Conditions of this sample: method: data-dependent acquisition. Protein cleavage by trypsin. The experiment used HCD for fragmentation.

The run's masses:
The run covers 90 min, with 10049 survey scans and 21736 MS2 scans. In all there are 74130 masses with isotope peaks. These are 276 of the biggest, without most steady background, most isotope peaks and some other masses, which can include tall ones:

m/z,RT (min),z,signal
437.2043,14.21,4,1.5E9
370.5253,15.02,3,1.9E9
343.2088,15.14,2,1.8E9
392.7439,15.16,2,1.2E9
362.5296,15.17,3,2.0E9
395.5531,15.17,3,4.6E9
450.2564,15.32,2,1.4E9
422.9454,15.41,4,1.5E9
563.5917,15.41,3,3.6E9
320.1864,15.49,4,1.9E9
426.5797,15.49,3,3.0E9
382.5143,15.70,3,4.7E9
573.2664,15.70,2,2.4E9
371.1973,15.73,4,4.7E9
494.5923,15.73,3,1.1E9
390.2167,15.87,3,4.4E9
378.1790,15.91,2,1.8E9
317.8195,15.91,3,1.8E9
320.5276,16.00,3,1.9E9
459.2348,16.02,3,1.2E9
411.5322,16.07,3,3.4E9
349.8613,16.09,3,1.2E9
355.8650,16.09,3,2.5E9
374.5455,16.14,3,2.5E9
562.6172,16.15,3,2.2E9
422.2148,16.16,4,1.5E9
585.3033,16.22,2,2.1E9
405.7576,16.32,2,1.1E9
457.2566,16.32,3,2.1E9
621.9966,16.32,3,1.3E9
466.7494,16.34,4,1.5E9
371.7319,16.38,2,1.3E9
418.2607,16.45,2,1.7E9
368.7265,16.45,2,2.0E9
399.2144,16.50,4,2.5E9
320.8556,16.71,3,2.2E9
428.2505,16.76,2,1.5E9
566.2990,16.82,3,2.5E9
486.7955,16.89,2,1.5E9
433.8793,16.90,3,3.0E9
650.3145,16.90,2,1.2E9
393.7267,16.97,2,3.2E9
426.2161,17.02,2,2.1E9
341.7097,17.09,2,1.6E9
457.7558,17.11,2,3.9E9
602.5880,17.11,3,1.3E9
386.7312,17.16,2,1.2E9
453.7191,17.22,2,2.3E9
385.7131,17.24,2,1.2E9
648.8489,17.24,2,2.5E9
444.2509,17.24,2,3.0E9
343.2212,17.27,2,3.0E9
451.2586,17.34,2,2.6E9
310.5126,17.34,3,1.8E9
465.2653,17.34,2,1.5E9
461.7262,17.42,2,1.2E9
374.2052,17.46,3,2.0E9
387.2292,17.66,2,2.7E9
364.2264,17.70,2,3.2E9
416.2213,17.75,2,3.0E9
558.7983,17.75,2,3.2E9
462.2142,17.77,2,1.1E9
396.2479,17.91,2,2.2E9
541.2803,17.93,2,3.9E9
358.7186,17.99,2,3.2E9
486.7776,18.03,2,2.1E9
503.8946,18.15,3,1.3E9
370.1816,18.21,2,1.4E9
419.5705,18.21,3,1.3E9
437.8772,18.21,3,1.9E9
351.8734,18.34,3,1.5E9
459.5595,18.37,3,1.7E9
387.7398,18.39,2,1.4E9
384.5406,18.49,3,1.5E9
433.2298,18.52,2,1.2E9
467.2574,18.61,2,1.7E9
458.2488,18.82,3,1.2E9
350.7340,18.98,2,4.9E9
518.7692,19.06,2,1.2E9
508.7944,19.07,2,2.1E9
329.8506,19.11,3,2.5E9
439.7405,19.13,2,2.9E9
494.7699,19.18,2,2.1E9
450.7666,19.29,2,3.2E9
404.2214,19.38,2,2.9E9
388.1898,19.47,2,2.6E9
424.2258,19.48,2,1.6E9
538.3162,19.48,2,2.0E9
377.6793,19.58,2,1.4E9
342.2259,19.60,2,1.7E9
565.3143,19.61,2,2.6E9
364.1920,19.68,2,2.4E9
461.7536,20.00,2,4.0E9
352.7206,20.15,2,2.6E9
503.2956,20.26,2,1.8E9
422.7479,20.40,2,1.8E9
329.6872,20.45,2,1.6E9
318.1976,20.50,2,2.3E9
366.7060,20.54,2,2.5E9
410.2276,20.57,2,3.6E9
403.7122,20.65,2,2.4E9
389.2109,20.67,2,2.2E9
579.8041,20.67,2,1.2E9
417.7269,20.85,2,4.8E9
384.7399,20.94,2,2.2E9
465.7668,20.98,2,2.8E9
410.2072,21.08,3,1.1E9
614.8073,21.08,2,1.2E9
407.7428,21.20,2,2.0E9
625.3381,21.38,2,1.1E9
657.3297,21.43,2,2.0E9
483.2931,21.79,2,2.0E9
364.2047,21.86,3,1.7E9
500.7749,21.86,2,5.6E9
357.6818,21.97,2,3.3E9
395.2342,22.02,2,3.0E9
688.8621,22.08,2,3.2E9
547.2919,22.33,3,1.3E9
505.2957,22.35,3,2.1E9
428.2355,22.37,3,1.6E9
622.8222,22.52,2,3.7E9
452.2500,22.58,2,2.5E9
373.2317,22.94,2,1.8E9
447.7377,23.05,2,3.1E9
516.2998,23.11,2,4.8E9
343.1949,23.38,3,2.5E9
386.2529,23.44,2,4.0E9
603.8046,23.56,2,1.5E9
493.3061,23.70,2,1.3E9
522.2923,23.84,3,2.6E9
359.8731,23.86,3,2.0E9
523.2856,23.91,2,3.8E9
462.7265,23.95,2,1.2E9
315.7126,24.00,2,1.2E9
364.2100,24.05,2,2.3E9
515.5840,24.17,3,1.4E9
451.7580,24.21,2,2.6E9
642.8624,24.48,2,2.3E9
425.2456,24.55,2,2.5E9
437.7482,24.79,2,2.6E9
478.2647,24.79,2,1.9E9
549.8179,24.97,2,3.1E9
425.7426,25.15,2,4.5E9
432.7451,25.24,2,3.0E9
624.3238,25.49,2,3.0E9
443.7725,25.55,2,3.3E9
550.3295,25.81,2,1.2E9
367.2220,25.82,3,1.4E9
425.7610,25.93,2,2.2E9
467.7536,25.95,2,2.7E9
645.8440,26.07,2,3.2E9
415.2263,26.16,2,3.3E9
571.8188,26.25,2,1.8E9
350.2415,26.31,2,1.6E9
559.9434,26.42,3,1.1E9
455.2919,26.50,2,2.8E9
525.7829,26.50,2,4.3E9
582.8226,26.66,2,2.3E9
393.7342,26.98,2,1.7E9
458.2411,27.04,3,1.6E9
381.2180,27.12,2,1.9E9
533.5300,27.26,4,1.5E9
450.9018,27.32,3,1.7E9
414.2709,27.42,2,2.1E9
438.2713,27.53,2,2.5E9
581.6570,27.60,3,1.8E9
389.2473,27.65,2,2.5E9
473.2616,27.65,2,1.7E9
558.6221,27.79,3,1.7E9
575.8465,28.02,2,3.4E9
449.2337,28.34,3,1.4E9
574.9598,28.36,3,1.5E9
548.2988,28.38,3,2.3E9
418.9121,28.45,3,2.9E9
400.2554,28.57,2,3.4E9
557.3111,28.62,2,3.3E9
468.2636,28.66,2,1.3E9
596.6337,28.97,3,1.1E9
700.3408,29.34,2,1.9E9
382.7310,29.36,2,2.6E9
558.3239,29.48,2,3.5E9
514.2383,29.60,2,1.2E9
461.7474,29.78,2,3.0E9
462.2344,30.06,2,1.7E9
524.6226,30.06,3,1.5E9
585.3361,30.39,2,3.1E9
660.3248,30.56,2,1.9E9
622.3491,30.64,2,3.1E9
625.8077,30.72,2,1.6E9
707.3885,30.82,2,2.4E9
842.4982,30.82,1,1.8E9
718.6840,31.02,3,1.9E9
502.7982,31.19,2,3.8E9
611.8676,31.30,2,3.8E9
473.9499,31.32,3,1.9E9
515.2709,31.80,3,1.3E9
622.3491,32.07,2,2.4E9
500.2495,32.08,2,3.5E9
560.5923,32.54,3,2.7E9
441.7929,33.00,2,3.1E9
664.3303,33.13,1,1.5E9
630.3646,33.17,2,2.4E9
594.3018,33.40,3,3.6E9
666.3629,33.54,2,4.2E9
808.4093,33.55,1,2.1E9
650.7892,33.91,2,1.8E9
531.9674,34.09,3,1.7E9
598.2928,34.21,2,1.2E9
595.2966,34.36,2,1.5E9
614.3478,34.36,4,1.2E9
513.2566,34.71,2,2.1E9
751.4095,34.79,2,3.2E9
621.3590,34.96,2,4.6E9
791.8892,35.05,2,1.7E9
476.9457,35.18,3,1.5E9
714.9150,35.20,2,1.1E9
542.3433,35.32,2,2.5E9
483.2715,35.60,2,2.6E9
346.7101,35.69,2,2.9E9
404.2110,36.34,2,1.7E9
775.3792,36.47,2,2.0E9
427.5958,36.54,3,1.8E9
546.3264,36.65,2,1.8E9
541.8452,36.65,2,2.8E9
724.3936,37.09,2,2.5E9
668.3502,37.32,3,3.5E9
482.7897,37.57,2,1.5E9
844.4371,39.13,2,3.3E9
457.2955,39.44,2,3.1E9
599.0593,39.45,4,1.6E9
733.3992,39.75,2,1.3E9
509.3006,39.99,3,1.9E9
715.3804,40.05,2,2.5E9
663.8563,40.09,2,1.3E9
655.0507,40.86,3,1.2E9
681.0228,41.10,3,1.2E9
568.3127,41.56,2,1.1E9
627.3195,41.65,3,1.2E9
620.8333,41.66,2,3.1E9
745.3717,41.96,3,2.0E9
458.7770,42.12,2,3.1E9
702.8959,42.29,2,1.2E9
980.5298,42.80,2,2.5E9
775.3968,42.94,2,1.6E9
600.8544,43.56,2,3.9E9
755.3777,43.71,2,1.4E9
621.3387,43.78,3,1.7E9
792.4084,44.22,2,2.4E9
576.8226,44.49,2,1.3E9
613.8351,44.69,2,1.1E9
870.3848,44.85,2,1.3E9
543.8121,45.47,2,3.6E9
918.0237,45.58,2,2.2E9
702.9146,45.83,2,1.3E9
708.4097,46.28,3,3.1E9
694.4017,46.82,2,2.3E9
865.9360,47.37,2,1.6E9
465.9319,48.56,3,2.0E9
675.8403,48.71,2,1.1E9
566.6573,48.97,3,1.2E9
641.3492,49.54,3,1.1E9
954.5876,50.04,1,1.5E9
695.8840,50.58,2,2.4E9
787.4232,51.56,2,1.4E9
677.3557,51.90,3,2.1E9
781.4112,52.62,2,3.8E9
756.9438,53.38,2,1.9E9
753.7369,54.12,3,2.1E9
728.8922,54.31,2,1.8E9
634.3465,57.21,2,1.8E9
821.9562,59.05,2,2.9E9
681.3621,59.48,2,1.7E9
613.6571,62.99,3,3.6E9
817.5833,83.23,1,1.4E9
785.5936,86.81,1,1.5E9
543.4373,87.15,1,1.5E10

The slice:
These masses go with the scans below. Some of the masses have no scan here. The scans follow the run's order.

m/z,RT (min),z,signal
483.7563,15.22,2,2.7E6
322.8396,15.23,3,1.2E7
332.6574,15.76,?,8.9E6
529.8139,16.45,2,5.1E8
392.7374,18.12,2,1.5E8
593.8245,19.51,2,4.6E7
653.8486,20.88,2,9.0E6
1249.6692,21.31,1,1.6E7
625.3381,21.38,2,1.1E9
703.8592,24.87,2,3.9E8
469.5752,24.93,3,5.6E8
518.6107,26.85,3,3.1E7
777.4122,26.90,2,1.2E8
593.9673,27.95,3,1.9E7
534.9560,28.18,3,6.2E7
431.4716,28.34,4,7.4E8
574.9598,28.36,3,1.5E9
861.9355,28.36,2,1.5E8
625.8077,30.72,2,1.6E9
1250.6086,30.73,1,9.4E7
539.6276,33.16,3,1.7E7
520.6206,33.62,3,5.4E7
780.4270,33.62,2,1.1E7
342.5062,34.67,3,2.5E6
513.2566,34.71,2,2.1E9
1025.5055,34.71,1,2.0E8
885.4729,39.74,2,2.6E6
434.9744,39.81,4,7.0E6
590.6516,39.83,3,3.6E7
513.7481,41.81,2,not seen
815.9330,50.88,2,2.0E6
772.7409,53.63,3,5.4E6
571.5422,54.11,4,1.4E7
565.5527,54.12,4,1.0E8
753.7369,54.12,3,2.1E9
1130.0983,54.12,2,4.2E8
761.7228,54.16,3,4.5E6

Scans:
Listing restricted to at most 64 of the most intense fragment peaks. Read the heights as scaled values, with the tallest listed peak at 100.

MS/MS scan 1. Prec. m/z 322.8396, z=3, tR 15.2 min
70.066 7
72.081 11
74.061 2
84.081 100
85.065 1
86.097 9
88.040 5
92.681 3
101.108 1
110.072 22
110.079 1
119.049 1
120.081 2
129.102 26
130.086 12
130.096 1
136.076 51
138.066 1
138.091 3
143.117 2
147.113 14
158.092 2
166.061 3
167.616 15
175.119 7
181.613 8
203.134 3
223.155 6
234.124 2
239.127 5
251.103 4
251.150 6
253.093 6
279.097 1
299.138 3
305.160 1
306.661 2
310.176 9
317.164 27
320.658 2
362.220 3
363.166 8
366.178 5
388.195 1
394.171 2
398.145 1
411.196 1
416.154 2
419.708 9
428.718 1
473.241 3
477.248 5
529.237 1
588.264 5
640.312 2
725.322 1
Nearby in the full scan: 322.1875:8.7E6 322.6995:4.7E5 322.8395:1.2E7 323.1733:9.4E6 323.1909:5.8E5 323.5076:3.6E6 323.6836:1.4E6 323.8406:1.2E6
Peptide: KLHDYYK 0.99
Explained peaks: 147.113 y1 | 74.061 y1 2+ | 310.176 y2 | 473.241 y3 | 588.264 y4 | 725.322 y5 | 363.166 y5 2+ | 419.708 y6 2+ | 129.102 y1-H2O | 130.086 y1-NH3 | 411.196 y6-NH3 2+ | 362.220 b3-NH3 | 181.613 b3-NH3 2+ | 477.248 b4-NH3 | 239.127 b4-NH3 2+ | 640.312 b5-NH3 | 320.658 b5-NH3 2+ | 101.108 a1 | 317.164 p-NH3 3+ | 223.155 int LH-CO | 251.103 int DY-CO | 251.150 int LH | 253.093 int HD | 279.097 int DY | 366.178 int LHD | 416.154 int HDY | 529.237 int LHDY | 84.081 imm K-NH3 | 86.097 imm L/I | 88.040 imm D | 110.072 imm H | 136.076 imm Y

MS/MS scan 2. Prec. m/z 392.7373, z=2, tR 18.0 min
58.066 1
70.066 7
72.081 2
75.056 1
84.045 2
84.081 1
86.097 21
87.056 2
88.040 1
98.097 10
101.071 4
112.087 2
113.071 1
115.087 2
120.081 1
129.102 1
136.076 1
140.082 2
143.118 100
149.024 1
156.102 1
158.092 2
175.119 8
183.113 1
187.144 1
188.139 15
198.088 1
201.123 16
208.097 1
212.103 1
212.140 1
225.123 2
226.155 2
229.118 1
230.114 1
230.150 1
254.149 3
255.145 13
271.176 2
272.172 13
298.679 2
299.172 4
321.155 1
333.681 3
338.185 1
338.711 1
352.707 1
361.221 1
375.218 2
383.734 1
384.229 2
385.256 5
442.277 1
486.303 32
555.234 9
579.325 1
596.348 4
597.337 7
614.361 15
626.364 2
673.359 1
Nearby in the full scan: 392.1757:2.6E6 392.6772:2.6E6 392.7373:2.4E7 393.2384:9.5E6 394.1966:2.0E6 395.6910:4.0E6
Peptide: [Carbamidomethyl]-LAGTLPR 0.75; or GLAGTPLR 0.15
The evidence is split between these peptides.
Explained peaks for the leading candidate: 175.119 y1 | 272.172 y2 | 385.256 y3 | 486.303 y4 | 614.361 y6 | 299.172 b3 | 158.092 y1-NH3 | 255.145 y2-NH3 | 596.348 y6-H2O | 597.337 y6-NH3 | 298.679 y6-H2O 2+ | 143.118 a1 | 271.176 a3 | 383.734 p-H2O 2+ | 212.103 int AGT-H2O | 230.114 int AGT | 70.066 imm P | 86.097 imm L/I | 112.087 imm R-NH3

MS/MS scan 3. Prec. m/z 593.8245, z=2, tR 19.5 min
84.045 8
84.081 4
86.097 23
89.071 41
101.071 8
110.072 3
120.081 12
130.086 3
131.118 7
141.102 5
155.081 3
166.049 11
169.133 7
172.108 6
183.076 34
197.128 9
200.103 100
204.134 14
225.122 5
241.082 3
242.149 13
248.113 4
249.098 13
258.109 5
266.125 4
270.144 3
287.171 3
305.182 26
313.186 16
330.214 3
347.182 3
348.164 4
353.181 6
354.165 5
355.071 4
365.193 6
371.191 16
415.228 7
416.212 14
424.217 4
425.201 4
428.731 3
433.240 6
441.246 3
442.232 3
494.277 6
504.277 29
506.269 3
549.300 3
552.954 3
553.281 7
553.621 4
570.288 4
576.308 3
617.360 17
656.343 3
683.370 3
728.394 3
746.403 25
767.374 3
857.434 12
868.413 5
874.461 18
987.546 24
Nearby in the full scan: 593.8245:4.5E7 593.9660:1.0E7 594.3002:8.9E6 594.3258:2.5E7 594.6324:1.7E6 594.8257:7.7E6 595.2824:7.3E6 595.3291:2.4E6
Peptide: K[Acetyl]AAQEIVNSGK 0.90
Explained peaks: 204.134 y2 | 504.277 y5 | 617.360 y6 | 746.403 y7 | 874.461 y8 | 242.149 b2 | 313.186 b3 | 441.246 b4 | 570.288 b5 | 683.370 b6 | 130.086 y1-NH3 | 728.394 y7-H2O | 365.193 y7-NH3 2+ | 857.434 y8-NH3 | 428.731 y8-H2O 2+ | 225.122 b2-NH3 | 424.217 b4-NH3 | 353.181 int QEI-H2O | 371.191 int QEI | 442.232 int AQEI | 84.045 imm E-H2O | 84.081 imm K-NH3 | 86.097 imm L/I | 101.071 imm Q

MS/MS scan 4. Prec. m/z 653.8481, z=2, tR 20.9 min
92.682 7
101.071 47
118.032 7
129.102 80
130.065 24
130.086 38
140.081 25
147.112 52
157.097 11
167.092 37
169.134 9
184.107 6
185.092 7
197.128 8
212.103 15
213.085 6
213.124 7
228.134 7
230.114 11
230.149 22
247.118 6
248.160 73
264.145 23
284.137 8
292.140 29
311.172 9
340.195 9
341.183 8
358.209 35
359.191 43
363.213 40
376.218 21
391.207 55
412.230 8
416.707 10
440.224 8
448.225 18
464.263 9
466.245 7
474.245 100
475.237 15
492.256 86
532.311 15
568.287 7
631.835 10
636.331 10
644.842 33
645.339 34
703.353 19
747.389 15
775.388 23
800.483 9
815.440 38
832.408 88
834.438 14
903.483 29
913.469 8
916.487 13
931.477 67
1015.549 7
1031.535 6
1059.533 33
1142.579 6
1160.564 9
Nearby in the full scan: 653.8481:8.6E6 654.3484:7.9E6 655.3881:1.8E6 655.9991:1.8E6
Peptide: H[Carbamidomethyl]PVTPWGVQTK 0.35; or [Carbamidomethyl]-HPVTPWGVQTK 0.30; or anything else 0.35
The site of the modification is ambiguous.
Explained peaks for the leading candidate: 147.112 y1 | 248.160 y2 | 376.218 y3 | 532.311 y5 | 815.440 y7 | 916.487 y8 | 1015.549 y9 | 292.140 b2 | 391.207 b3 | 492.256 b4 | 775.388 b6 | 832.408 b7 | 416.707 b7 2+ | 931.477 b8 | 466.245 b8 2+ | 1059.533 b9 | 129.102 y1-H2O | 130.086 y1-NH3 | 230.149 y2-H2O | 358.209 y3-H2O | 359.191 y3-NH3 | 474.245 b4-H2O | 913.469 b8-H2O | 1142.579 b10-H2O | 167.092 a1 | 264.145 a2 | 363.213 a3 | 464.263 a4 | 747.389 a6 | 903.483 a8 | 1031.535 a9 | 644.842 p-H2O 2+ | 645.339 p-NH3 2+ | 157.097 int GV | 169.134 int PV-CO | 197.128 int PV | 212.103 int QT-H2O | 228.134 int VQ | 230.114 int QT | 284.137 int PW | 568.287 int PWGVQ | 101.071 imm Q

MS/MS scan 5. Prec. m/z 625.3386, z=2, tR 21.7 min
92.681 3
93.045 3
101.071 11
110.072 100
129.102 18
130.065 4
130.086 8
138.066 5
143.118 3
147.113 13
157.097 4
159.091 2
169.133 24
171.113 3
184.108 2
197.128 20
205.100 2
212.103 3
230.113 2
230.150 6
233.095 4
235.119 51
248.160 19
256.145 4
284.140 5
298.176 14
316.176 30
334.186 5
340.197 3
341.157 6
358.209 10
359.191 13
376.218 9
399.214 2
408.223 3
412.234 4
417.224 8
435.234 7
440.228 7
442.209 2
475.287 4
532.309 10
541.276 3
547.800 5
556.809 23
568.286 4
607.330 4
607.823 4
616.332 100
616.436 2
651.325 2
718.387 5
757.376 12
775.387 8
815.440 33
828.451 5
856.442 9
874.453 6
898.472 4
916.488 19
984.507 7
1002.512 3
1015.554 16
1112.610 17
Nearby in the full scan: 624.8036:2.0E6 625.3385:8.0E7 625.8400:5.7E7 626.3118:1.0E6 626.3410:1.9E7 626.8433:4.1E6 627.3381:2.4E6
Peptide: HPVTPWGVQTK 0.99
Explained peaks: 147.113 y1 | 248.160 y2 | 376.218 y3 | 475.287 y4 | 532.309 y5 | 718.387 y6 | 815.440 y7 | 408.223 y7 2+ | 916.488 y8 | 1015.554 y9 | 1112.610 y10 | 556.809 y10 2+ | 235.119 b2 | 334.186 b3 | 435.234 b4 | 775.387 b7 | 874.453 b8 | 1002.512 b9 | 129.102 y1-H2O | 130.086 y1-NH3 | 230.150 y2-H2O | 358.209 y3-H2O | 359.191 y3-NH3 | 399.214 y7-H2O 2+ | 898.472 y8-H2O | 547.800 y10-H2O 2+ | 316.176 b3-H2O | 417.224 b4-H2O | 757.376 b7-H2O | 856.442 b8-H2O | 984.507 b9-H2O | 616.332 p-H2O 2+ | 157.097 int GV | 169.133 int PV-CO | 197.128 int PV | 212.103 int QT-H2O | 230.113 int QT | 256.145 int PW-CO | 284.140 int PW | 298.176 int PVT | 440.228 int PWGV | 442.209 int TPWG | 568.286 int PWGVQ | 101.071 imm Q | 110.072 imm H | 159.091 imm W

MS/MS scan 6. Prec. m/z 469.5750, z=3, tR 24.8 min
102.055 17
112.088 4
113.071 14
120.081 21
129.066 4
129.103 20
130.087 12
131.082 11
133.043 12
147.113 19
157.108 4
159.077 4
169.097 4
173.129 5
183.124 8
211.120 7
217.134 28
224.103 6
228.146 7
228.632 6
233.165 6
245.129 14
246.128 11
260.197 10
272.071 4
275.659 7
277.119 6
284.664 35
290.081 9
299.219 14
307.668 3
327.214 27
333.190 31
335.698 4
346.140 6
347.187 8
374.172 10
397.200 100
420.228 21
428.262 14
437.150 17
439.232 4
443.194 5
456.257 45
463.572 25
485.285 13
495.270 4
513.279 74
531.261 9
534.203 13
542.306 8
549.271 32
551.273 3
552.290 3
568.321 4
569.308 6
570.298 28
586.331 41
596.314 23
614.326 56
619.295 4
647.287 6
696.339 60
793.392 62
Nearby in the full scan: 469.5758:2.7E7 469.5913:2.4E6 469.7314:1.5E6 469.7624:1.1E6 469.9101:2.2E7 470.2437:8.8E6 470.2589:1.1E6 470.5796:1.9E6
Peptide: RAVEGTPFEC[Carbamidomethyl]LK 0.99
Explained peaks: 147.113 y1 | 260.197 y2 | 420.228 y3 | 549.271 y4 | 696.339 y5 | 793.392 y6 | 397.200 y6 2+ | 228.146 b2 | 327.214 b3 | 456.257 b4 | 228.632 b4 2+ | 513.279 b5 | 614.326 b6 | 307.668 b6 2+ | 129.103 y1-H2O | 130.087 y1-NH3 | 531.261 y4-H2O | 211.120 b2-NH3 | 439.232 b4-NH3 | 495.270 b5-H2O | 596.314 b6-H2O | 347.187 b7-H2O 2+ | 299.219 a3 | 428.262 a4 | 485.285 a5 | 586.331 a6 | 463.572 p-H2O 3+ | 131.082 int GT-CO | 159.077 int GT | 217.134 int PF-CO | 245.129 int PF | 272.071 int EC[Carbamidomethyl]-H2O | 277.119 int FE | 290.081 int EC[Carbamidomethyl] | 374.172 int PFE | 437.150 int FEC[Carbamidomethyl] | 534.203 int PFEC[Carbamidomethyl] | 647.287 int PFEC[Carbamidomethyl]L | 102.055 imm E | 112.088 imm R-NH3 | 120.081 imm F | 133.043 imm C(cam)

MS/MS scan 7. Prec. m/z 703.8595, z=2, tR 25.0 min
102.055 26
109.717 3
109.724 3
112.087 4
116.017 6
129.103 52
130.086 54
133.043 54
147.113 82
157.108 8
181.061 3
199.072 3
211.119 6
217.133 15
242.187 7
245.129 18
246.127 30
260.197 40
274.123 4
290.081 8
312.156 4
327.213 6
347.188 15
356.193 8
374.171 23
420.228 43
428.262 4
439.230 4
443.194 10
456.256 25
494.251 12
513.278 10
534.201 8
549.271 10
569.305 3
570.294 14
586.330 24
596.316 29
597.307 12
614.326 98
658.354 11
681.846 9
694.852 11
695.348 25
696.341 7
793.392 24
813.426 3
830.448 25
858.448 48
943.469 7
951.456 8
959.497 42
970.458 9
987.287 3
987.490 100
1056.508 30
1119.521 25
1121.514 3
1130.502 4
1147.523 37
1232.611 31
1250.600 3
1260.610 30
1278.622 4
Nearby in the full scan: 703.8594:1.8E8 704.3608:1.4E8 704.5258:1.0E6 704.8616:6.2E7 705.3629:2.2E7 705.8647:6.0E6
Same neutral mass as scan 6, at another charge and at about the same time. Recurring here: scan 6's b5, b6, y1, y2, y3, y4, y5 and y6.
Peptide: RAVEGTPFEC[Carbamidomethyl]LK 0.99
Explained peaks: 147.113 y1 | 260.197 y2 | 420.228 y3 | 549.271 y4 | 696.341 y5 | 793.392 y6 | 951.456 y8 | 1250.600 y11 | 327.213 b3 | 456.256 b4 | 513.278 b5 | 614.326 b6 | 356.193 b7 2+ | 858.448 b8 | 987.490 b9 | 494.251 b9 2+ | 1147.523 b10 | 1260.610 b11 | 129.103 y1-H2O | 130.086 y1-NH3 | 242.187 y2-H2O | 211.119 b2-NH3 | 439.230 b4-NH3 | 596.316 b6-H2O | 347.188 b7-H2O 2+ | 970.458 b9-NH3 | 1130.502 b10-NH3 | 428.262 a4 | 586.330 a6 | 830.448 a8 | 959.497 a9 | 1119.521 a10 | 1232.611 a11 | 694.852 p-H2O 2+ | 695.348 p-NH3 2+ | 217.133 int PF-CO | 245.129 int PF | 246.127 int C[Carbamidomethyl]L-CO | 274.123 int C[Carbamidomethyl]L | 290.081 int EC[Carbamidomethyl] | 374.171 int PFE | 534.201 int PFEC[Carbamidomethyl] | 102.055 imm E | 112.087 imm R-NH3 | 133.043 imm C(cam)

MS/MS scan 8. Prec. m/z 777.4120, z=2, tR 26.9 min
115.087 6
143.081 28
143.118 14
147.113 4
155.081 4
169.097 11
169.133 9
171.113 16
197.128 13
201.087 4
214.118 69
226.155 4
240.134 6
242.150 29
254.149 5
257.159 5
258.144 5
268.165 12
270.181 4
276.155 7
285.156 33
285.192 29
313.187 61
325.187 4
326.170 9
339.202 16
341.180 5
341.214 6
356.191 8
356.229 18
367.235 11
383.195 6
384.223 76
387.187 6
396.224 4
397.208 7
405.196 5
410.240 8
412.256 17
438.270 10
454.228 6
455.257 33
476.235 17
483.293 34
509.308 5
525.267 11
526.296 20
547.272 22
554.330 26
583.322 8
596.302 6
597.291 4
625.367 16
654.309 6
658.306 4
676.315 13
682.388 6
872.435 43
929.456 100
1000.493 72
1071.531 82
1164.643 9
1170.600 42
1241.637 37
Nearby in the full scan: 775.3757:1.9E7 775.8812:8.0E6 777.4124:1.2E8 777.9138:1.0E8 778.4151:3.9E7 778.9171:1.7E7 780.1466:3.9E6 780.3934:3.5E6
Peptide: AAAVAVAAGPVEAAEEK 0.99
Explained peaks: 147.113 y1 | 276.155 y2 | 405.196 y3 | 476.235 y4 | 547.272 y5 | 676.315 y6 | 872.435 y8 | 929.456 y9 | 1000.493 y10 | 1071.531 y11 | 1170.600 y12 | 1241.637 y13 | 143.081 b2 | 214.118 b3 | 313.187 b4 | 384.223 b5 | 483.293 b6 | 554.330 b7 | 625.367 b8 | 682.388 b9 | 258.144 y2-H2O | 387.187 y3-H2O | 658.306 y6-H2O | 115.087 a2 | 285.192 a4 | 356.229 a5 | 143.118 int AV-CO | 155.081 int GP | 169.133 int PV-CO | 171.113 int AV | 197.128 int PV | 201.087 int EA | 242.150 int AAV | 254.149 int GPV | 270.181 int VAV | 325.187 int AGPV | 326.170 int PVE | 383.195 int GPVE | 397.208 int PVEA | 597.291 int PVEAAE

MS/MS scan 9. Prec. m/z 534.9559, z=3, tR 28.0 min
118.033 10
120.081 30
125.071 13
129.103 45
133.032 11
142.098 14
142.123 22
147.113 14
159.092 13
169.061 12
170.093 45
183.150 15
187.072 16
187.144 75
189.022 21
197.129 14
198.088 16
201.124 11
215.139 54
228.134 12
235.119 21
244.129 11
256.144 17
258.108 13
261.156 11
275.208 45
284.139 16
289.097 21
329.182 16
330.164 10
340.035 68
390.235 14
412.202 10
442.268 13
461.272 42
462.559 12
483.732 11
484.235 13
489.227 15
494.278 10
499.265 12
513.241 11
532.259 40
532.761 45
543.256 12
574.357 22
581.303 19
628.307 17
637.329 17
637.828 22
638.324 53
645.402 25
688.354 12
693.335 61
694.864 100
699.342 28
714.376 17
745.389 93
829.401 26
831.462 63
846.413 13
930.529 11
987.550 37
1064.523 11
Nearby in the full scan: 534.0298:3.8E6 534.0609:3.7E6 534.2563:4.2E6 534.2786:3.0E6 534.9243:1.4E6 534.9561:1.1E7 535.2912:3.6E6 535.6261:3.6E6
Peptide: no confident match

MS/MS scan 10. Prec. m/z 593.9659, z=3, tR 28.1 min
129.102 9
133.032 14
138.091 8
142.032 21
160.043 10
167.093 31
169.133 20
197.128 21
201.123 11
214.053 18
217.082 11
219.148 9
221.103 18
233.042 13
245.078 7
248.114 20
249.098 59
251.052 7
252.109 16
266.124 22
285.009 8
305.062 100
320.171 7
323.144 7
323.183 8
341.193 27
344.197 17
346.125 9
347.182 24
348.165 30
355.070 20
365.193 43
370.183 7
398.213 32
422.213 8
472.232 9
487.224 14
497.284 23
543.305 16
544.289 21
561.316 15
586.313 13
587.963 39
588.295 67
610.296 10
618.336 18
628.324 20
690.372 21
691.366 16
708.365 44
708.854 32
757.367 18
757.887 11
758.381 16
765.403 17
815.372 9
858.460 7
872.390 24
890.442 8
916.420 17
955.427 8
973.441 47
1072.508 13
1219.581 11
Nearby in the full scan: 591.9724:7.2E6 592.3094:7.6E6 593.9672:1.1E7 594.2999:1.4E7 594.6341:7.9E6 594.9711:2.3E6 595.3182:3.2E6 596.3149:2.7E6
Peptide: QHVPVFVTDEMVGH[Carbamidomethyl]K 0.75; or anything else 0.25
Explained peaks: 341.193 y2 | 398.213 y3 | 497.284 y4 | 628.324 y5 | 757.367 y6 | 872.390 y7 | 973.441 y8 | 487.224 y8 2+ | 1072.508 y9 | 1219.581 y10 | 610.296 y10 2+ | 757.887 y13 2+ | 266.124 b2 | 365.193 b3 | 561.316 b5 | 129.102 y1-H2O | 323.183 y2-H2O | 370.183 y6-H2O 2+ | 955.427 y8-H2O | 248.114 b2-H2O | 249.098 b2-NH3 | 347.182 b3-H2O | 348.165 b3-NH3 | 543.305 b5-H2O | 544.289 b5-NH3 | 690.372 b6-H2O | 587.963 p-H2O 3+ | 588.295 p-NH3 3+ | 890.442 p 2+ | 169.133 int VP-CO | 197.128 int VP | 201.123 int VT | 217.082 int TD | 245.078 int DE | 252.109 int GH[Carbamidomethyl] | 344.197 int PVF | 346.125 int TDE

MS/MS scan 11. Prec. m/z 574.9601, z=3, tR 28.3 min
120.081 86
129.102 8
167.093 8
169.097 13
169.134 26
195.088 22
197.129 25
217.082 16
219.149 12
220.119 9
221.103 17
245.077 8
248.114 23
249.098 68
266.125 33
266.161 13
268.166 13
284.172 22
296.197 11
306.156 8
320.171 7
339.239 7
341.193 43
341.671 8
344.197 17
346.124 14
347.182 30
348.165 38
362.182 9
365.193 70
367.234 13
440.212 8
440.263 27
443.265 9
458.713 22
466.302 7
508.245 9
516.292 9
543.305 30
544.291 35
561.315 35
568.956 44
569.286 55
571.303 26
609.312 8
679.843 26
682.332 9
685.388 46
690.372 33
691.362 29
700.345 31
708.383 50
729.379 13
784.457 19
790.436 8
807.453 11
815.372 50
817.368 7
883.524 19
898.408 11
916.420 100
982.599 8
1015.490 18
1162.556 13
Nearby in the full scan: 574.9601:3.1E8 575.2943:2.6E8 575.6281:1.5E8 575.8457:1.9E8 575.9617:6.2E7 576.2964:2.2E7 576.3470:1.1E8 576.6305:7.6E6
Peptide: QHVPVFVTDEMVGHK 0.99
Explained peaks: 284.172 y2 | 341.193 y3 | 440.263 y4 | 571.303 y5 | 700.345 y6 | 815.372 y7 | 916.420 y8 | 458.713 y8 2+ | 1015.490 y9 | 508.245 y9 2+ | 1162.556 y10 | 679.843 y12 2+ | 729.379 y13 2+ | 266.125 b2 | 365.193 b3 | 561.315 b5 | 708.383 b6 | 807.453 b7 | 129.102 y1-H2O | 266.161 y2-H2O | 682.332 y6-H2O | 341.671 y6-H2O 2+ | 898.408 y8-H2O | 248.114 b2-H2O | 249.098 b2-NH3 | 347.182 b3-H2O | 348.165 b3-NH3 | 543.305 b5-H2O | 544.291 b5-NH3 | 690.372 b6-H2O | 691.362 b6-NH3 | 568.956 p-H2O 3+ | 569.286 p-NH3 3+ | 167.093 int GH-CO | 169.134 int VP-CO | 195.088 int GH | 197.129 int VP | 217.082 int TD | 245.077 int DE | 296.197 int VPV | 344.197 int PVF | 346.124 int TDE | 443.265 int VPVF | 120.081 imm F
Another precursor seems to contribute: APVVVPAGVDVK [z=2] - 169.097 b2 | 268.166 b3 | 367.234 b4 | 466.302 b5 | 685.388 y7 | 784.457 y8 | 883.524 y9 | 982.599 y10

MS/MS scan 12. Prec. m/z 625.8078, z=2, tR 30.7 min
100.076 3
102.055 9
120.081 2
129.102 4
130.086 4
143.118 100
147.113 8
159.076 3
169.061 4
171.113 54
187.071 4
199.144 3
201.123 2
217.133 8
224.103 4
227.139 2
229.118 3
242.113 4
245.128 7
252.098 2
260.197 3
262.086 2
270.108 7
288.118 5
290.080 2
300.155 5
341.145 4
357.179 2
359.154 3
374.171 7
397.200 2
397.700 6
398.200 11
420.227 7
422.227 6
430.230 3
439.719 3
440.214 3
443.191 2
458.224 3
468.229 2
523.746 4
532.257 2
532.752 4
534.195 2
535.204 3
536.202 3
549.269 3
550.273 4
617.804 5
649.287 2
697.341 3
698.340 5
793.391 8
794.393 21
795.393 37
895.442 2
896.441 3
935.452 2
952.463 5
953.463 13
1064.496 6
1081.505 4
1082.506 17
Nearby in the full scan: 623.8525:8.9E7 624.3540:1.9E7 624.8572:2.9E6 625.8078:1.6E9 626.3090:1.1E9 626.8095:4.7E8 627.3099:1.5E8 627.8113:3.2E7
Relative to scan 6, the neutral mass is about 156.10 Da lighter. The peaks in common include that scan's y1, y2, y3, y4, y6 and y6 2+. Moved by the same mass: scan 6's b3 to 171.113 (b2 here), b4 to 300.155 (b3 here), b5 to 357.179 (b4 here), b6 to 458.224 (b5 here).
Peptide: AVEGTPFEC[Carbamidomethyl]LK 0.99
Explained peaks: 147.113 y1 | 260.197 y2 | 420.227 y3 | 549.269 y4 | 793.391 y6 | 397.200 y6 2+ | 171.113 b2 | 300.155 b3 | 357.179 b4 | 458.224 b5 | 129.102 y1-H2O | 130.086 y1-NH3 | 440.214 b5-H2O | 143.118 a2 | 430.230 a5 | 159.076 int GT | 169.061 int EG-H2O | 187.071 int EG | 201.123 int VE-CO | 217.133 int PF-CO | 229.118 int VE | 245.128 int PF | 262.086 int EC[Carbamidomethyl]-CO | 270.108 int EGT-H2O | 288.118 int EGT | 290.080 int EC[Carbamidomethyl] | 374.171 int PFE | 102.055 imm E | 120.081 imm F

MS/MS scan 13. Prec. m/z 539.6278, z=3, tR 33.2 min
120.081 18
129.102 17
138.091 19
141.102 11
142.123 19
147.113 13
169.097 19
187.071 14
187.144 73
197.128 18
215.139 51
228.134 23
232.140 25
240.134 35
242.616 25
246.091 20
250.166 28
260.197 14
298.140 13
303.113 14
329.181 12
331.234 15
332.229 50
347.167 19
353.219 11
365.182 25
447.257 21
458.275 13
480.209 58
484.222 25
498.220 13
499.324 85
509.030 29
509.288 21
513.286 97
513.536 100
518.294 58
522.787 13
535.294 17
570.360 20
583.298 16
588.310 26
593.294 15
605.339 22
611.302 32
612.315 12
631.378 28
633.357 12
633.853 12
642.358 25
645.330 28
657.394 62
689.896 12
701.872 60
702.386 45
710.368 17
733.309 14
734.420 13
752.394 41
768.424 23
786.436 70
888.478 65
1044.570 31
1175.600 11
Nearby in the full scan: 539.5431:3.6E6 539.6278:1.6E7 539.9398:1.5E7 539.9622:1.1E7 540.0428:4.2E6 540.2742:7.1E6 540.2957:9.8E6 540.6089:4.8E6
Peptide: ITLNMGVGEAIADK[Carbamidomethyl]K 0.90
Explained peaks: 147.113 y1 | 332.229 y2 | 447.257 y3 | 518.294 y4 | 631.378 y5 | 888.478 y8 | 1044.570 y10 | 522.787 y10 2+ | 1175.600 y11 | 588.310 y11 2+ | 645.330 y12 2+ | 701.872 y13 2+ | 752.394 y14 2+ | 215.139 b2 | 129.102 y1-H2O | 197.128 b2-H2O | 612.315 b6-H2O | 187.144 a2 | 303.113 int NMG | 329.181 int TLN

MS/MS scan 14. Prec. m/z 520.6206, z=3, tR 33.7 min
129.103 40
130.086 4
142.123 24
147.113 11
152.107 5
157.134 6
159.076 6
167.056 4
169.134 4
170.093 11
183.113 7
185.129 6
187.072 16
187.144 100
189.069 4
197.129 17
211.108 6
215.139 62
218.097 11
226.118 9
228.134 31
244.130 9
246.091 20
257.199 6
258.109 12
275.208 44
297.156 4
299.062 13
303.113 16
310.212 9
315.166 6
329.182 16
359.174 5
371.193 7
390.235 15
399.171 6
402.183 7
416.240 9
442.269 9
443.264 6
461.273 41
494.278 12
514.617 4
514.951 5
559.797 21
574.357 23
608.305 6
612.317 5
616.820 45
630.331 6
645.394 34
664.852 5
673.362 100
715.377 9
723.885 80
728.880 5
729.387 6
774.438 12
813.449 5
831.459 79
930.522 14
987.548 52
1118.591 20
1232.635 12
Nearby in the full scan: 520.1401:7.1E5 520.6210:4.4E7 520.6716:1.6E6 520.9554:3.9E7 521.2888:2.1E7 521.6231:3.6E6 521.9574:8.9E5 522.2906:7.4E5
Relative to scan 13, the neutral mass is about 57.02 Da lighter. Recurring here: scan 13's b2 and y1. Moved by the same mass: that scan's y2 to 275.208, y3 to 390.235, y4 to 461.273, y5 to 574.357, y8 to 831.459.
Peptide: ITLNMGVGEAIADKK 0.99
Explained peaks: 147.113 y1 | 275.208 y2 | 390.235 y3 | 461.273 y4 | 574.357 y5 | 645.394 y6 | 774.438 y7 | 831.459 y8 | 930.522 y9 | 987.548 y10 | 494.278 y10 2+ | 1118.591 y11 | 559.797 y11 2+ | 1232.635 y12 | 616.820 y12 2+ | 673.362 y13 2+ | 723.885 y14 2+ | 215.139 b2 | 442.269 b4 | 630.331 b6 | 129.103 y1-H2O | 130.086 y1-NH3 | 257.199 y2-H2O | 443.264 y4-H2O | 813.449 y8-H2O | 608.305 y12-NH3 2+ | 664.852 y13-NH3 2+ | 715.377 y14-NH3 2+ | 197.129 b2-H2O | 310.212 b3-H2O | 612.317 b6-H2O | 187.144 a2 | 514.617 p-H2O 3+ | 514.951 p-NH3 3+ | 157.134 int AI-CO | 159.076 int GE-CO | 185.129 int AI | 187.072 int GE | 189.069 int MG | 218.097 int NM-CO | 228.134 int LN | 244.130 int DK | 246.091 int NM | 258.109 int GEA | 303.113 int NMG | 315.166 int ADK | 329.182 int TLN | 359.174 int LNM | 371.193 int GEAI | 402.183 int NMGV

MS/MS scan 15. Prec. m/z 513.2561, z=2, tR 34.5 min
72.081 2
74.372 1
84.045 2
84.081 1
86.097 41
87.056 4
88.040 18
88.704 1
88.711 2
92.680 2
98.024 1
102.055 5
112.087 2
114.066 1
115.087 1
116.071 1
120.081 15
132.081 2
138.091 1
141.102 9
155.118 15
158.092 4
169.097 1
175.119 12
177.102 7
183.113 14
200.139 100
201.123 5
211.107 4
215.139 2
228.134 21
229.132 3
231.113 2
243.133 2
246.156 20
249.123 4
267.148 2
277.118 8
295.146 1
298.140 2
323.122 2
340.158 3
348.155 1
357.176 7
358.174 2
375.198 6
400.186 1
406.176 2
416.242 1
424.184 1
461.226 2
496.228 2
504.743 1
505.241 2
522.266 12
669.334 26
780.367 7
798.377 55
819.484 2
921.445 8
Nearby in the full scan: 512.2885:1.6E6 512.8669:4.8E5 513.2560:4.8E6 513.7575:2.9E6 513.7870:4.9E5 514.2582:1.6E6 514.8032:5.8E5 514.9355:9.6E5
Peptide: NIEFFEAR 0.99
Explained peaks: 175.119 y1 | 246.156 y2 | 375.198 y3 | 522.266 y4 | 669.334 y5 | 798.377 y6 | 228.134 b2 | 357.176 b3 | 158.092 y1-NH3 | 229.132 y2-NH3 | 358.174 y3-NH3 | 505.241 y4-NH3 | 211.107 b2-NH3 | 87.056 a1 | 200.139 a2 | 504.743 p-NH3 2+ | 215.139 int IE-CO | 243.133 int IE | 249.123 int EF-CO | 267.148 int FF-CO | 277.118 int EF | 295.146 int FF | 348.155 int FEA | 406.176 int EFF-H2O | 424.184 int EFF | 84.045 imm E-H2O | 86.097 imm L/I | 102.055 imm E | 112.087 imm R-NH3 | 120.081 imm F

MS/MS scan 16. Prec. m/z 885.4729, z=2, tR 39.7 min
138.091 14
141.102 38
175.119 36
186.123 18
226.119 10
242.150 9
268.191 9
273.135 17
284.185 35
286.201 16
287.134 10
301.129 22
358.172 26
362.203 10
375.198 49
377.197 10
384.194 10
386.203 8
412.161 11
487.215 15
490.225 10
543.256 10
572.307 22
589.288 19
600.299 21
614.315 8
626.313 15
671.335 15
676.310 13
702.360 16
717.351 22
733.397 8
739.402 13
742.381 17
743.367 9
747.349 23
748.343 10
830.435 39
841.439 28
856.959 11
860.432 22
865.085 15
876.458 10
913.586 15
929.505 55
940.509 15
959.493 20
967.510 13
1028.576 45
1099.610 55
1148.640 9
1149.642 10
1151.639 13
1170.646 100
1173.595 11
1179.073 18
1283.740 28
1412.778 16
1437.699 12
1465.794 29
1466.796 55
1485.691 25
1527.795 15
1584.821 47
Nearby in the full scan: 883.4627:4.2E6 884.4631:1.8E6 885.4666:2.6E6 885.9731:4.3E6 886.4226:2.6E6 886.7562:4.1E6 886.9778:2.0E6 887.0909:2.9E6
Peptide: [Carbamidomethyl]-KGDEIAAVVLQVDAER 0.70; or K[Carbamidomethyl]GDEIAAVVLQVDAER 0.20
The site of the modification is ambiguous.
Explained peaks for the leading candidate: 175.119 y1 | 375.198 y3 | 490.225 y4 | 589.288 y5 | 717.351 y6 | 830.435 y7 | 929.505 y8 | 1028.576 y9 | 1099.610 y10 | 1170.646 y11 | 1283.740 y12 | 1412.778 y13 | 1527.795 y14 | 1584.821 y15 | 186.123 b1 | 358.172 b3 | 487.215 b4 | 600.299 b5 | 671.335 b6 | 841.439 b8 | 940.509 b9 | 1466.796 b14 | 287.134 y2-NH3 | 226.119 b2-NH3 | 572.307 a5 | 242.150 int LQ

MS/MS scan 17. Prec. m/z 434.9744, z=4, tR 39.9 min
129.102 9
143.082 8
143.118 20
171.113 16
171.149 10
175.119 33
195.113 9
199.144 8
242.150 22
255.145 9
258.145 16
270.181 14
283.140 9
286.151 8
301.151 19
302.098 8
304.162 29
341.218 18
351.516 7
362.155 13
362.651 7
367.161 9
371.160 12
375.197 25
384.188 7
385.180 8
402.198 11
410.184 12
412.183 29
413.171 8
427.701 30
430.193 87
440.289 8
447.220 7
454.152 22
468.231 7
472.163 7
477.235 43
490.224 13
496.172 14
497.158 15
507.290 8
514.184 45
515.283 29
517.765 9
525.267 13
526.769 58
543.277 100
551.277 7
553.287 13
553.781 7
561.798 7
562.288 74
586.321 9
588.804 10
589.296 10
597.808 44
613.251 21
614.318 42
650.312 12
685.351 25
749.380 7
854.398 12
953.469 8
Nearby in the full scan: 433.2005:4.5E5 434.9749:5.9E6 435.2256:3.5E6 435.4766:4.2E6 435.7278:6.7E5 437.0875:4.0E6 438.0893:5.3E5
Peptide: KGDEIAAVVLQVDAER and an aluminium ion in place of three protons (+23.958 Da), position not fixed by the fragments 0.90
Explained peaks: 175.119 y1 | 304.162 y2 | 375.197 y3 | 514.184 y4 | 613.251 y5 | 371.160 y6 2+ | 854.398 y7 | 427.701 y7 2+ | 953.469 y8 | 477.235 y8 2+ | 526.769 y9 2+ | 562.288 y10 2+ | 597.808 y11 2+ | 301.151 b3 | 430.193 b4 | 543.277 b5 | 614.318 b6 | 685.351 b7 | 286.151 y2-H2O | 496.172 y4-H2O | 497.158 y4-NH3 | 362.155 y6-H2O 2+ | 468.231 y8-H2O 2+ | 517.765 y9-H2O 2+ | 553.287 y10-H2O 2+ | 588.804 y11-H2O 2+ | 589.296 y11-NH3 2+ | 283.140 b3-H2O | 412.183 b4-H2O | 413.171 b4-NH3 | 525.267 b5-H2O | 402.198 a4 | 515.283 a5 | 586.321 a6 | 143.082 int AA | 143.118 int AV-CO | 171.113 int AV | 171.149 int VV-CO | 199.144 int VV | 242.150 int LQ | 270.181 int AVV | 302.098 int GDE | 341.218 int VLQ | 440.289 int VVLQ

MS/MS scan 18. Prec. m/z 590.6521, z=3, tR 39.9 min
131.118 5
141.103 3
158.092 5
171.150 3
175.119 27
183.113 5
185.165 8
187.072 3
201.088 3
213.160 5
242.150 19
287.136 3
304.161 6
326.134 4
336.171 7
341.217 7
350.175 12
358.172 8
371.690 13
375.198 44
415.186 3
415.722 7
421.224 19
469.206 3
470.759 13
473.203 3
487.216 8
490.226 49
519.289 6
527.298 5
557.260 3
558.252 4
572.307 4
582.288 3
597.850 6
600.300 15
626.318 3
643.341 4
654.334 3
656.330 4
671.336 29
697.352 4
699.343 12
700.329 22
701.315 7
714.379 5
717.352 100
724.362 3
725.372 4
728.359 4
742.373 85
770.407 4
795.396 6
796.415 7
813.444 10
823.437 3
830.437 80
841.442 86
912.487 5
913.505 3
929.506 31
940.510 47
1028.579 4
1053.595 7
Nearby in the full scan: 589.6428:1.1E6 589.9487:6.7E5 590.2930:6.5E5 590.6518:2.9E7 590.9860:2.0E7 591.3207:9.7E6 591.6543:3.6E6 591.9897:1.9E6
Peptide: [Carbamidomethyl]-KGDEIAAVVLQVDAER 0.30; or K[Carbamidomethyl]GDEIAAVVLQVDAER 0.20; or KGDE[Carbamidomethyl]IAAVVLQVDAER 0.10; or KGD[Carbamidomethyl]EIAAVVLQVDAER 0.10; or anything else 0.30
The site of the modification is ambiguous.
Explained peaks for the leading candidate: 175.119 y1 | 304.161 y2 | 375.198 y3 | 490.226 y4 | 717.352 y6 | 830.437 y7 | 415.722 y7 2+ | 929.506 y8 | 1028.579 y9 | 358.172 b3 | 487.216 b4 | 600.300 b5 | 671.336 b6 | 336.171 b6 2+ | 742.373 b7 | 371.690 b7 2+ | 841.442 b8 | 421.224 b8 2+ | 940.510 b9 | 470.759 b9 2+ | 1053.595 b10 | 527.298 b10 2+ | 158.092 y1-NH3 | 287.136 y2-NH3 | 473.203 y4-NH3 | 699.343 y6-H2O | 700.329 y6-NH3 | 350.175 y6-H2O 2+ | 912.487 y8-NH3 | 469.206 b4-H2O | 582.288 b5-H2O | 724.362 b7-H2O | 823.437 b8-H2O | 572.307 a5 | 643.341 a6 | 714.379 a7 | 813.444 a8 | 185.165 int VL-CO | 187.072 int DA | 201.088 int AE | 213.160 int VL | 242.150 int LQ | 341.217 int VLQ

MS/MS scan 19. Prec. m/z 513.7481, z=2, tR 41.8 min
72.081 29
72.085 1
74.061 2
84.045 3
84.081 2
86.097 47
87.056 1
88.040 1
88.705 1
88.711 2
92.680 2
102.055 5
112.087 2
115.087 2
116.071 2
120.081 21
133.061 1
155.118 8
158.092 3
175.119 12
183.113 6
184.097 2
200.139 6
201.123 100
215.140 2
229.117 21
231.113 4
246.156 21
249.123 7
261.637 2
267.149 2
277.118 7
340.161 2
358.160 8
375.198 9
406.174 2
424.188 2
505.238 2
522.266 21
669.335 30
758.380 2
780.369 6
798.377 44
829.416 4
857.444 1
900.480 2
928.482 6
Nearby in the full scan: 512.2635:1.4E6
Compared with scan 15, this peptide measures about 0.98 Da heavier. The peaks in common include scan 15's y1, y2, y3, y4, y5 and y6. Shifted by that mass: scan 15's b2 to 229.117, b3 to 358.160.
Peptide: N[Deamidated]IEFFEAR 0.98
Explained peaks: 175.119 y1 | 246.156 y2 | 375.198 y3 | 522.266 y4 | 261.637 y4 2+ | 669.335 y5 | 798.377 y6 | 229.117 b2 | 358.160 b3 | 158.092 y1-NH3 | 780.369 y6-H2O | 88.040 a1 | 201.123 a2 | 249.123 int EF-CO | 277.118 int EF | 406.174 int EFF-H2O | 424.188 int EFF | 84.045 imm E-H2O | 86.097 imm L/I | 102.055 imm E | 112.087 imm R-NH3 | 120.081 imm F

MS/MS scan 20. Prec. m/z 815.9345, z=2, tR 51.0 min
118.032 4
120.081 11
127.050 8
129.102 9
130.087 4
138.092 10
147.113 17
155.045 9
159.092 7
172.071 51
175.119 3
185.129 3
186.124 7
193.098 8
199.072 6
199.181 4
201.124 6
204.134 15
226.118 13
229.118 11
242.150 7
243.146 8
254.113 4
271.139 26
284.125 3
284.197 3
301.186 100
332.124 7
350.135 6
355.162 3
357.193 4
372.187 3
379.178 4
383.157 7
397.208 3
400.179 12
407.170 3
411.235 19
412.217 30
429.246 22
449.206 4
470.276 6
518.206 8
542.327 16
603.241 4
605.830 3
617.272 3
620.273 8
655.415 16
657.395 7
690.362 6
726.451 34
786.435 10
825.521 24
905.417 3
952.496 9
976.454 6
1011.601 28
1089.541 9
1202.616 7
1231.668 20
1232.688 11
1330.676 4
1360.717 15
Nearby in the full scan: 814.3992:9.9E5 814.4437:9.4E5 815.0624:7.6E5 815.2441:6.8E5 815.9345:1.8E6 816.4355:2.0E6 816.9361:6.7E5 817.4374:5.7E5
Peptide: none found

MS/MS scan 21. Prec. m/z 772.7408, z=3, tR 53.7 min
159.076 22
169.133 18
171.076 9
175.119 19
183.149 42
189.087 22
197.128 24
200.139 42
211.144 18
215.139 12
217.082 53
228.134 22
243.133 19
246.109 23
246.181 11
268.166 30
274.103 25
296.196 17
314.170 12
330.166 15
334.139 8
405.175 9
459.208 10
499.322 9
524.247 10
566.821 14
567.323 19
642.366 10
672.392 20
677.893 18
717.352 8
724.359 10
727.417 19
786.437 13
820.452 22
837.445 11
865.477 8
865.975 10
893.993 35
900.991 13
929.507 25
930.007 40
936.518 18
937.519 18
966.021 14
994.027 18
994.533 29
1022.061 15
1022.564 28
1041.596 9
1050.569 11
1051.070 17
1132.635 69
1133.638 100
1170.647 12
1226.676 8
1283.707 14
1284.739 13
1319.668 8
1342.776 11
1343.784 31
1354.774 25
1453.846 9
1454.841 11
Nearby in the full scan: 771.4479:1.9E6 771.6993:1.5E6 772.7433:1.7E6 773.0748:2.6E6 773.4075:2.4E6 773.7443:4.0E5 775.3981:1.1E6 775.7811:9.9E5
Peptide: SELEAFE[Carbamidomethyl]VALENVRPTVEVK 0.90
Explained peaks: 246.181 y2 | 672.392 y6 | 1041.596 y9 | 1170.647 y10 | 642.366 y11 2+ | 1354.774 y12 | 677.893 y12 2+ | 1453.846 y13 | 727.417 y13 2+ | 820.452 y14 2+ | 893.993 y15 2+ | 929.507 y16 2+ | 994.027 y17 2+ | 1050.569 y18 2+ | 217.082 b2 | 330.166 b3 | 459.208 b4 | 189.087 a2 | 314.170 int LEA | 405.175 int AFE[Carbamidomethyl] | 930.007 y16 2+ iso1 | 994.533 y17 2+ iso1 | 1051.070 y18 2+ iso1 | 1454.841 y13 iso1

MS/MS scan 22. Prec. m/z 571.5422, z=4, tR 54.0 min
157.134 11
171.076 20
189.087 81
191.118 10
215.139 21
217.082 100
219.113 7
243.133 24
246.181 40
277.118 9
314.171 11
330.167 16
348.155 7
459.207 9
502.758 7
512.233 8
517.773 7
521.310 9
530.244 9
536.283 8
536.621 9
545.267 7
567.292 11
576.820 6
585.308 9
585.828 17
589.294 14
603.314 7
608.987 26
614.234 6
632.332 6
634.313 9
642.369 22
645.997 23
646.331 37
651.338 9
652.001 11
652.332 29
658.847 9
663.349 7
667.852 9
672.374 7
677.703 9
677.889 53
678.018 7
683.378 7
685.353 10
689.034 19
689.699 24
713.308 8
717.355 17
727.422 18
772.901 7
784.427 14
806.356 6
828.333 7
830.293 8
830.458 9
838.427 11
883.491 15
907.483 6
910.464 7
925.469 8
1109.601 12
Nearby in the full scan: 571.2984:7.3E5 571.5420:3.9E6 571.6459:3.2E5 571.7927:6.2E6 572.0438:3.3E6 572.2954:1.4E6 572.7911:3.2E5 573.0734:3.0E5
Relative to scan 21, this peptide measures about 33.06 Da lighter. Shared peaks include scan 21's b2, b3, b4, y2, y11 2+, y12 2+ and y13 2+.
Peptide: SELEAFEVALENVRPTVEVK and an aluminium ion in place of three protons (+23.958 Da), position not fixed by the fragments 0.90
Explained peaks: 246.181 y2 | 521.310 y9 2+ | 585.828 y10 2+ | 642.369 y11 2+ | 677.889 y12 2+ | 727.422 y13 2+ | 536.283 y14 3+ | 585.308 y15 3+ | 608.987 y16 3+ | 652.001 y17 3+ | 689.699 y18 3+ | 217.082 b2 | 330.167 b3 | 459.207 b4 | 530.244 b5 | 576.820 y10-H2O 2+ | 512.233 b5-H2O | 189.087 a2 | 191.118 int AF-CO | 215.139 int EL-CO | 219.113 int AF | 243.133 int EL | 314.171 int LEA | 348.155 int EAF | 536.621 y14 3+ iso1

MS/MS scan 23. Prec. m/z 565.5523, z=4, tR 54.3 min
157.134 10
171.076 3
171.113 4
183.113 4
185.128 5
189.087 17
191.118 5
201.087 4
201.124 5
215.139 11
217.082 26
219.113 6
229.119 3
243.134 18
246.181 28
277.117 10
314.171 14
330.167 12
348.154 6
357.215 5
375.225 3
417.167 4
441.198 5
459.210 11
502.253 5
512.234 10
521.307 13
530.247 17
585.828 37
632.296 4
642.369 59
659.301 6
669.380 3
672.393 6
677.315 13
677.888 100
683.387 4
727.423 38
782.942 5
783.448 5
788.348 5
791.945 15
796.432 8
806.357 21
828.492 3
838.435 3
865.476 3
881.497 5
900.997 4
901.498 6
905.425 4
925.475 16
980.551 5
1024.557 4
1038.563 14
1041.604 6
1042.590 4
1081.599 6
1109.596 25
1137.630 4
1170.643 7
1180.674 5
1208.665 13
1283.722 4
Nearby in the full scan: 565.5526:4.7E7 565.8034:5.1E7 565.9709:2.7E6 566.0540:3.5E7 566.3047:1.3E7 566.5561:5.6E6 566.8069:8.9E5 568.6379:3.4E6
Relative to scan 21, this peptide measures about 57.02 Da lighter. Recurring here: scan 21's b4, y2, y6, y9, y10, y11 2+, y12 2+ and y13 2+. Moved by the same mass, divided by the ion's charge: that scan's y14 2+ to 791.945, y15 2+ to 865.476, y16 2+ to 900.997.
Peptide: SELEAFEVALENVRPTVEVK 0.99
Explained peaks: 246.181 y2 | 375.225 y3 | 672.393 y6 | 828.492 y7 | 1041.604 y9 | 521.307 y9 2+ | 1170.643 y10 | 585.828 y10 2+ | 1283.722 y11 | 642.369 y11 2+ | 677.888 y12 2+ | 727.423 y13 2+ | 791.945 y14 2+ | 865.476 y15 2+ | 900.997 y16 2+ | 217.082 b2 | 330.167 b3 | 459.210 b4 | 530.247 b5 | 677.315 b6 | 806.357 b7 | 905.425 b8 | 357.215 y3-H2O | 669.380 y12-NH3 2+ | 782.942 y14-H2O 2+ | 441.198 b4-H2O | 512.234 b5-H2O | 659.301 b6-H2O | 788.348 b7-H2O | 189.087 a2 | 502.253 a5 | 157.134 int AL-CO | 171.113 int VA | 183.113 int TV-H2O | 185.128 int AL | 191.118 int AF-CO | 201.087 int EA | 201.124 int TV | 215.139 int EL-CO | 219.113 int AF | 229.119 int EV | 243.134 int EL | 277.117 int FE | 314.171 int LEA | 348.154 int EAF | 783.448 y14-H2O 2+ iso1 | 901.498 y16 2+ iso1

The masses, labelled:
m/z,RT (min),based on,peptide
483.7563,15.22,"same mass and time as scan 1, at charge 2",KLHDYYK
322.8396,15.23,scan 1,KLHDYYK
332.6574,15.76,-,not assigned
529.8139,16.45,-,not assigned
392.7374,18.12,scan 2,[Carbamidomethyl]-LAGTLPR (uncertain)
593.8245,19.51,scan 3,K[Acetyl]AAQEIVNSGK
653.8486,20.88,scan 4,H[Carbamidomethyl]PVTPWGVQTK (only a guess)
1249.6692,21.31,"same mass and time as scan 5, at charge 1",HPVTPWGVQTK
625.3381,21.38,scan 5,HPVTPWGVQTK
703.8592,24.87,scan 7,RAVEGTPFEC[Carbamidomethyl]LK
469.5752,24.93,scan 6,RAVEGTPFEC[Carbamidomethyl]LK
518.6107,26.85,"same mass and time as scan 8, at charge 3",AAAVAVAAGPVEAAEEK
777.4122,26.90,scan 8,AAAVAVAAGPVEAAEEK
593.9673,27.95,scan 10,QHVPVFVTDEMVGH[Carbamidomethyl]K (uncertain)
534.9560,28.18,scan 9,not assigned
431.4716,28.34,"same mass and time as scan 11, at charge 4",QHVPVFVTDEMVGHK
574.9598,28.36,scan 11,QHVPVFVTDEMVGHK
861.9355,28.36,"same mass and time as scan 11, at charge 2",QHVPVFVTDEMVGHK
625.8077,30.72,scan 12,AVEGTPFEC[Carbamidomethyl]LK
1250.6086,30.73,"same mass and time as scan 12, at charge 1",AVEGTPFEC[Carbamidomethyl]LK
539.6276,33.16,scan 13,ITLNMGVGEAIADK[Carbamidomethyl]K
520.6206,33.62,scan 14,ITLNMGVGEAIADKK
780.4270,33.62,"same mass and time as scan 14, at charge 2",ITLNMGVGEAIADKK
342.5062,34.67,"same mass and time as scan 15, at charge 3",NIEFFEAR
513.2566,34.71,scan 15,NIEFFEAR
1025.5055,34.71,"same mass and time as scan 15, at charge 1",NIEFFEAR
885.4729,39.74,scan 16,[Carbamidomethyl]-KGDEIAAVVLQVDAER (site uncertain)
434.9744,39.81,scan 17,"KGDEIAAVVLQVDAER and an aluminium ion in place of three protons (+23.958 Da), position not fixed by the fragments"
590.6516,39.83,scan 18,[Carbamidomethyl]-KGDEIAAVVLQVDAER (only a guess)
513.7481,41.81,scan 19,N[Deamidated]IEFFEAR
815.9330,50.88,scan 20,not assigned
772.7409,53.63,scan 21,SELEAFE[Carbamidomethyl]VALENVRPTVEVK
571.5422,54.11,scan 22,"SELEAFEVALENVRPTVEVK, carrying an aluminium ion in place of three protons (+23.958 Da) at an undetermined site"
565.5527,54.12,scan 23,SELEAFEVALENVRPTVEVK
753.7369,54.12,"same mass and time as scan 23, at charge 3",SELEAFEVALENVRPTVEVK
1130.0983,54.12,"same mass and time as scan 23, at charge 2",SELEAFEVALENVRPTVEVK
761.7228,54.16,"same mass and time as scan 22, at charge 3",SELEAFEVALENVRPTVEVK with an aluminium ion in place of three protons (+23.958 Da) (unlocalised)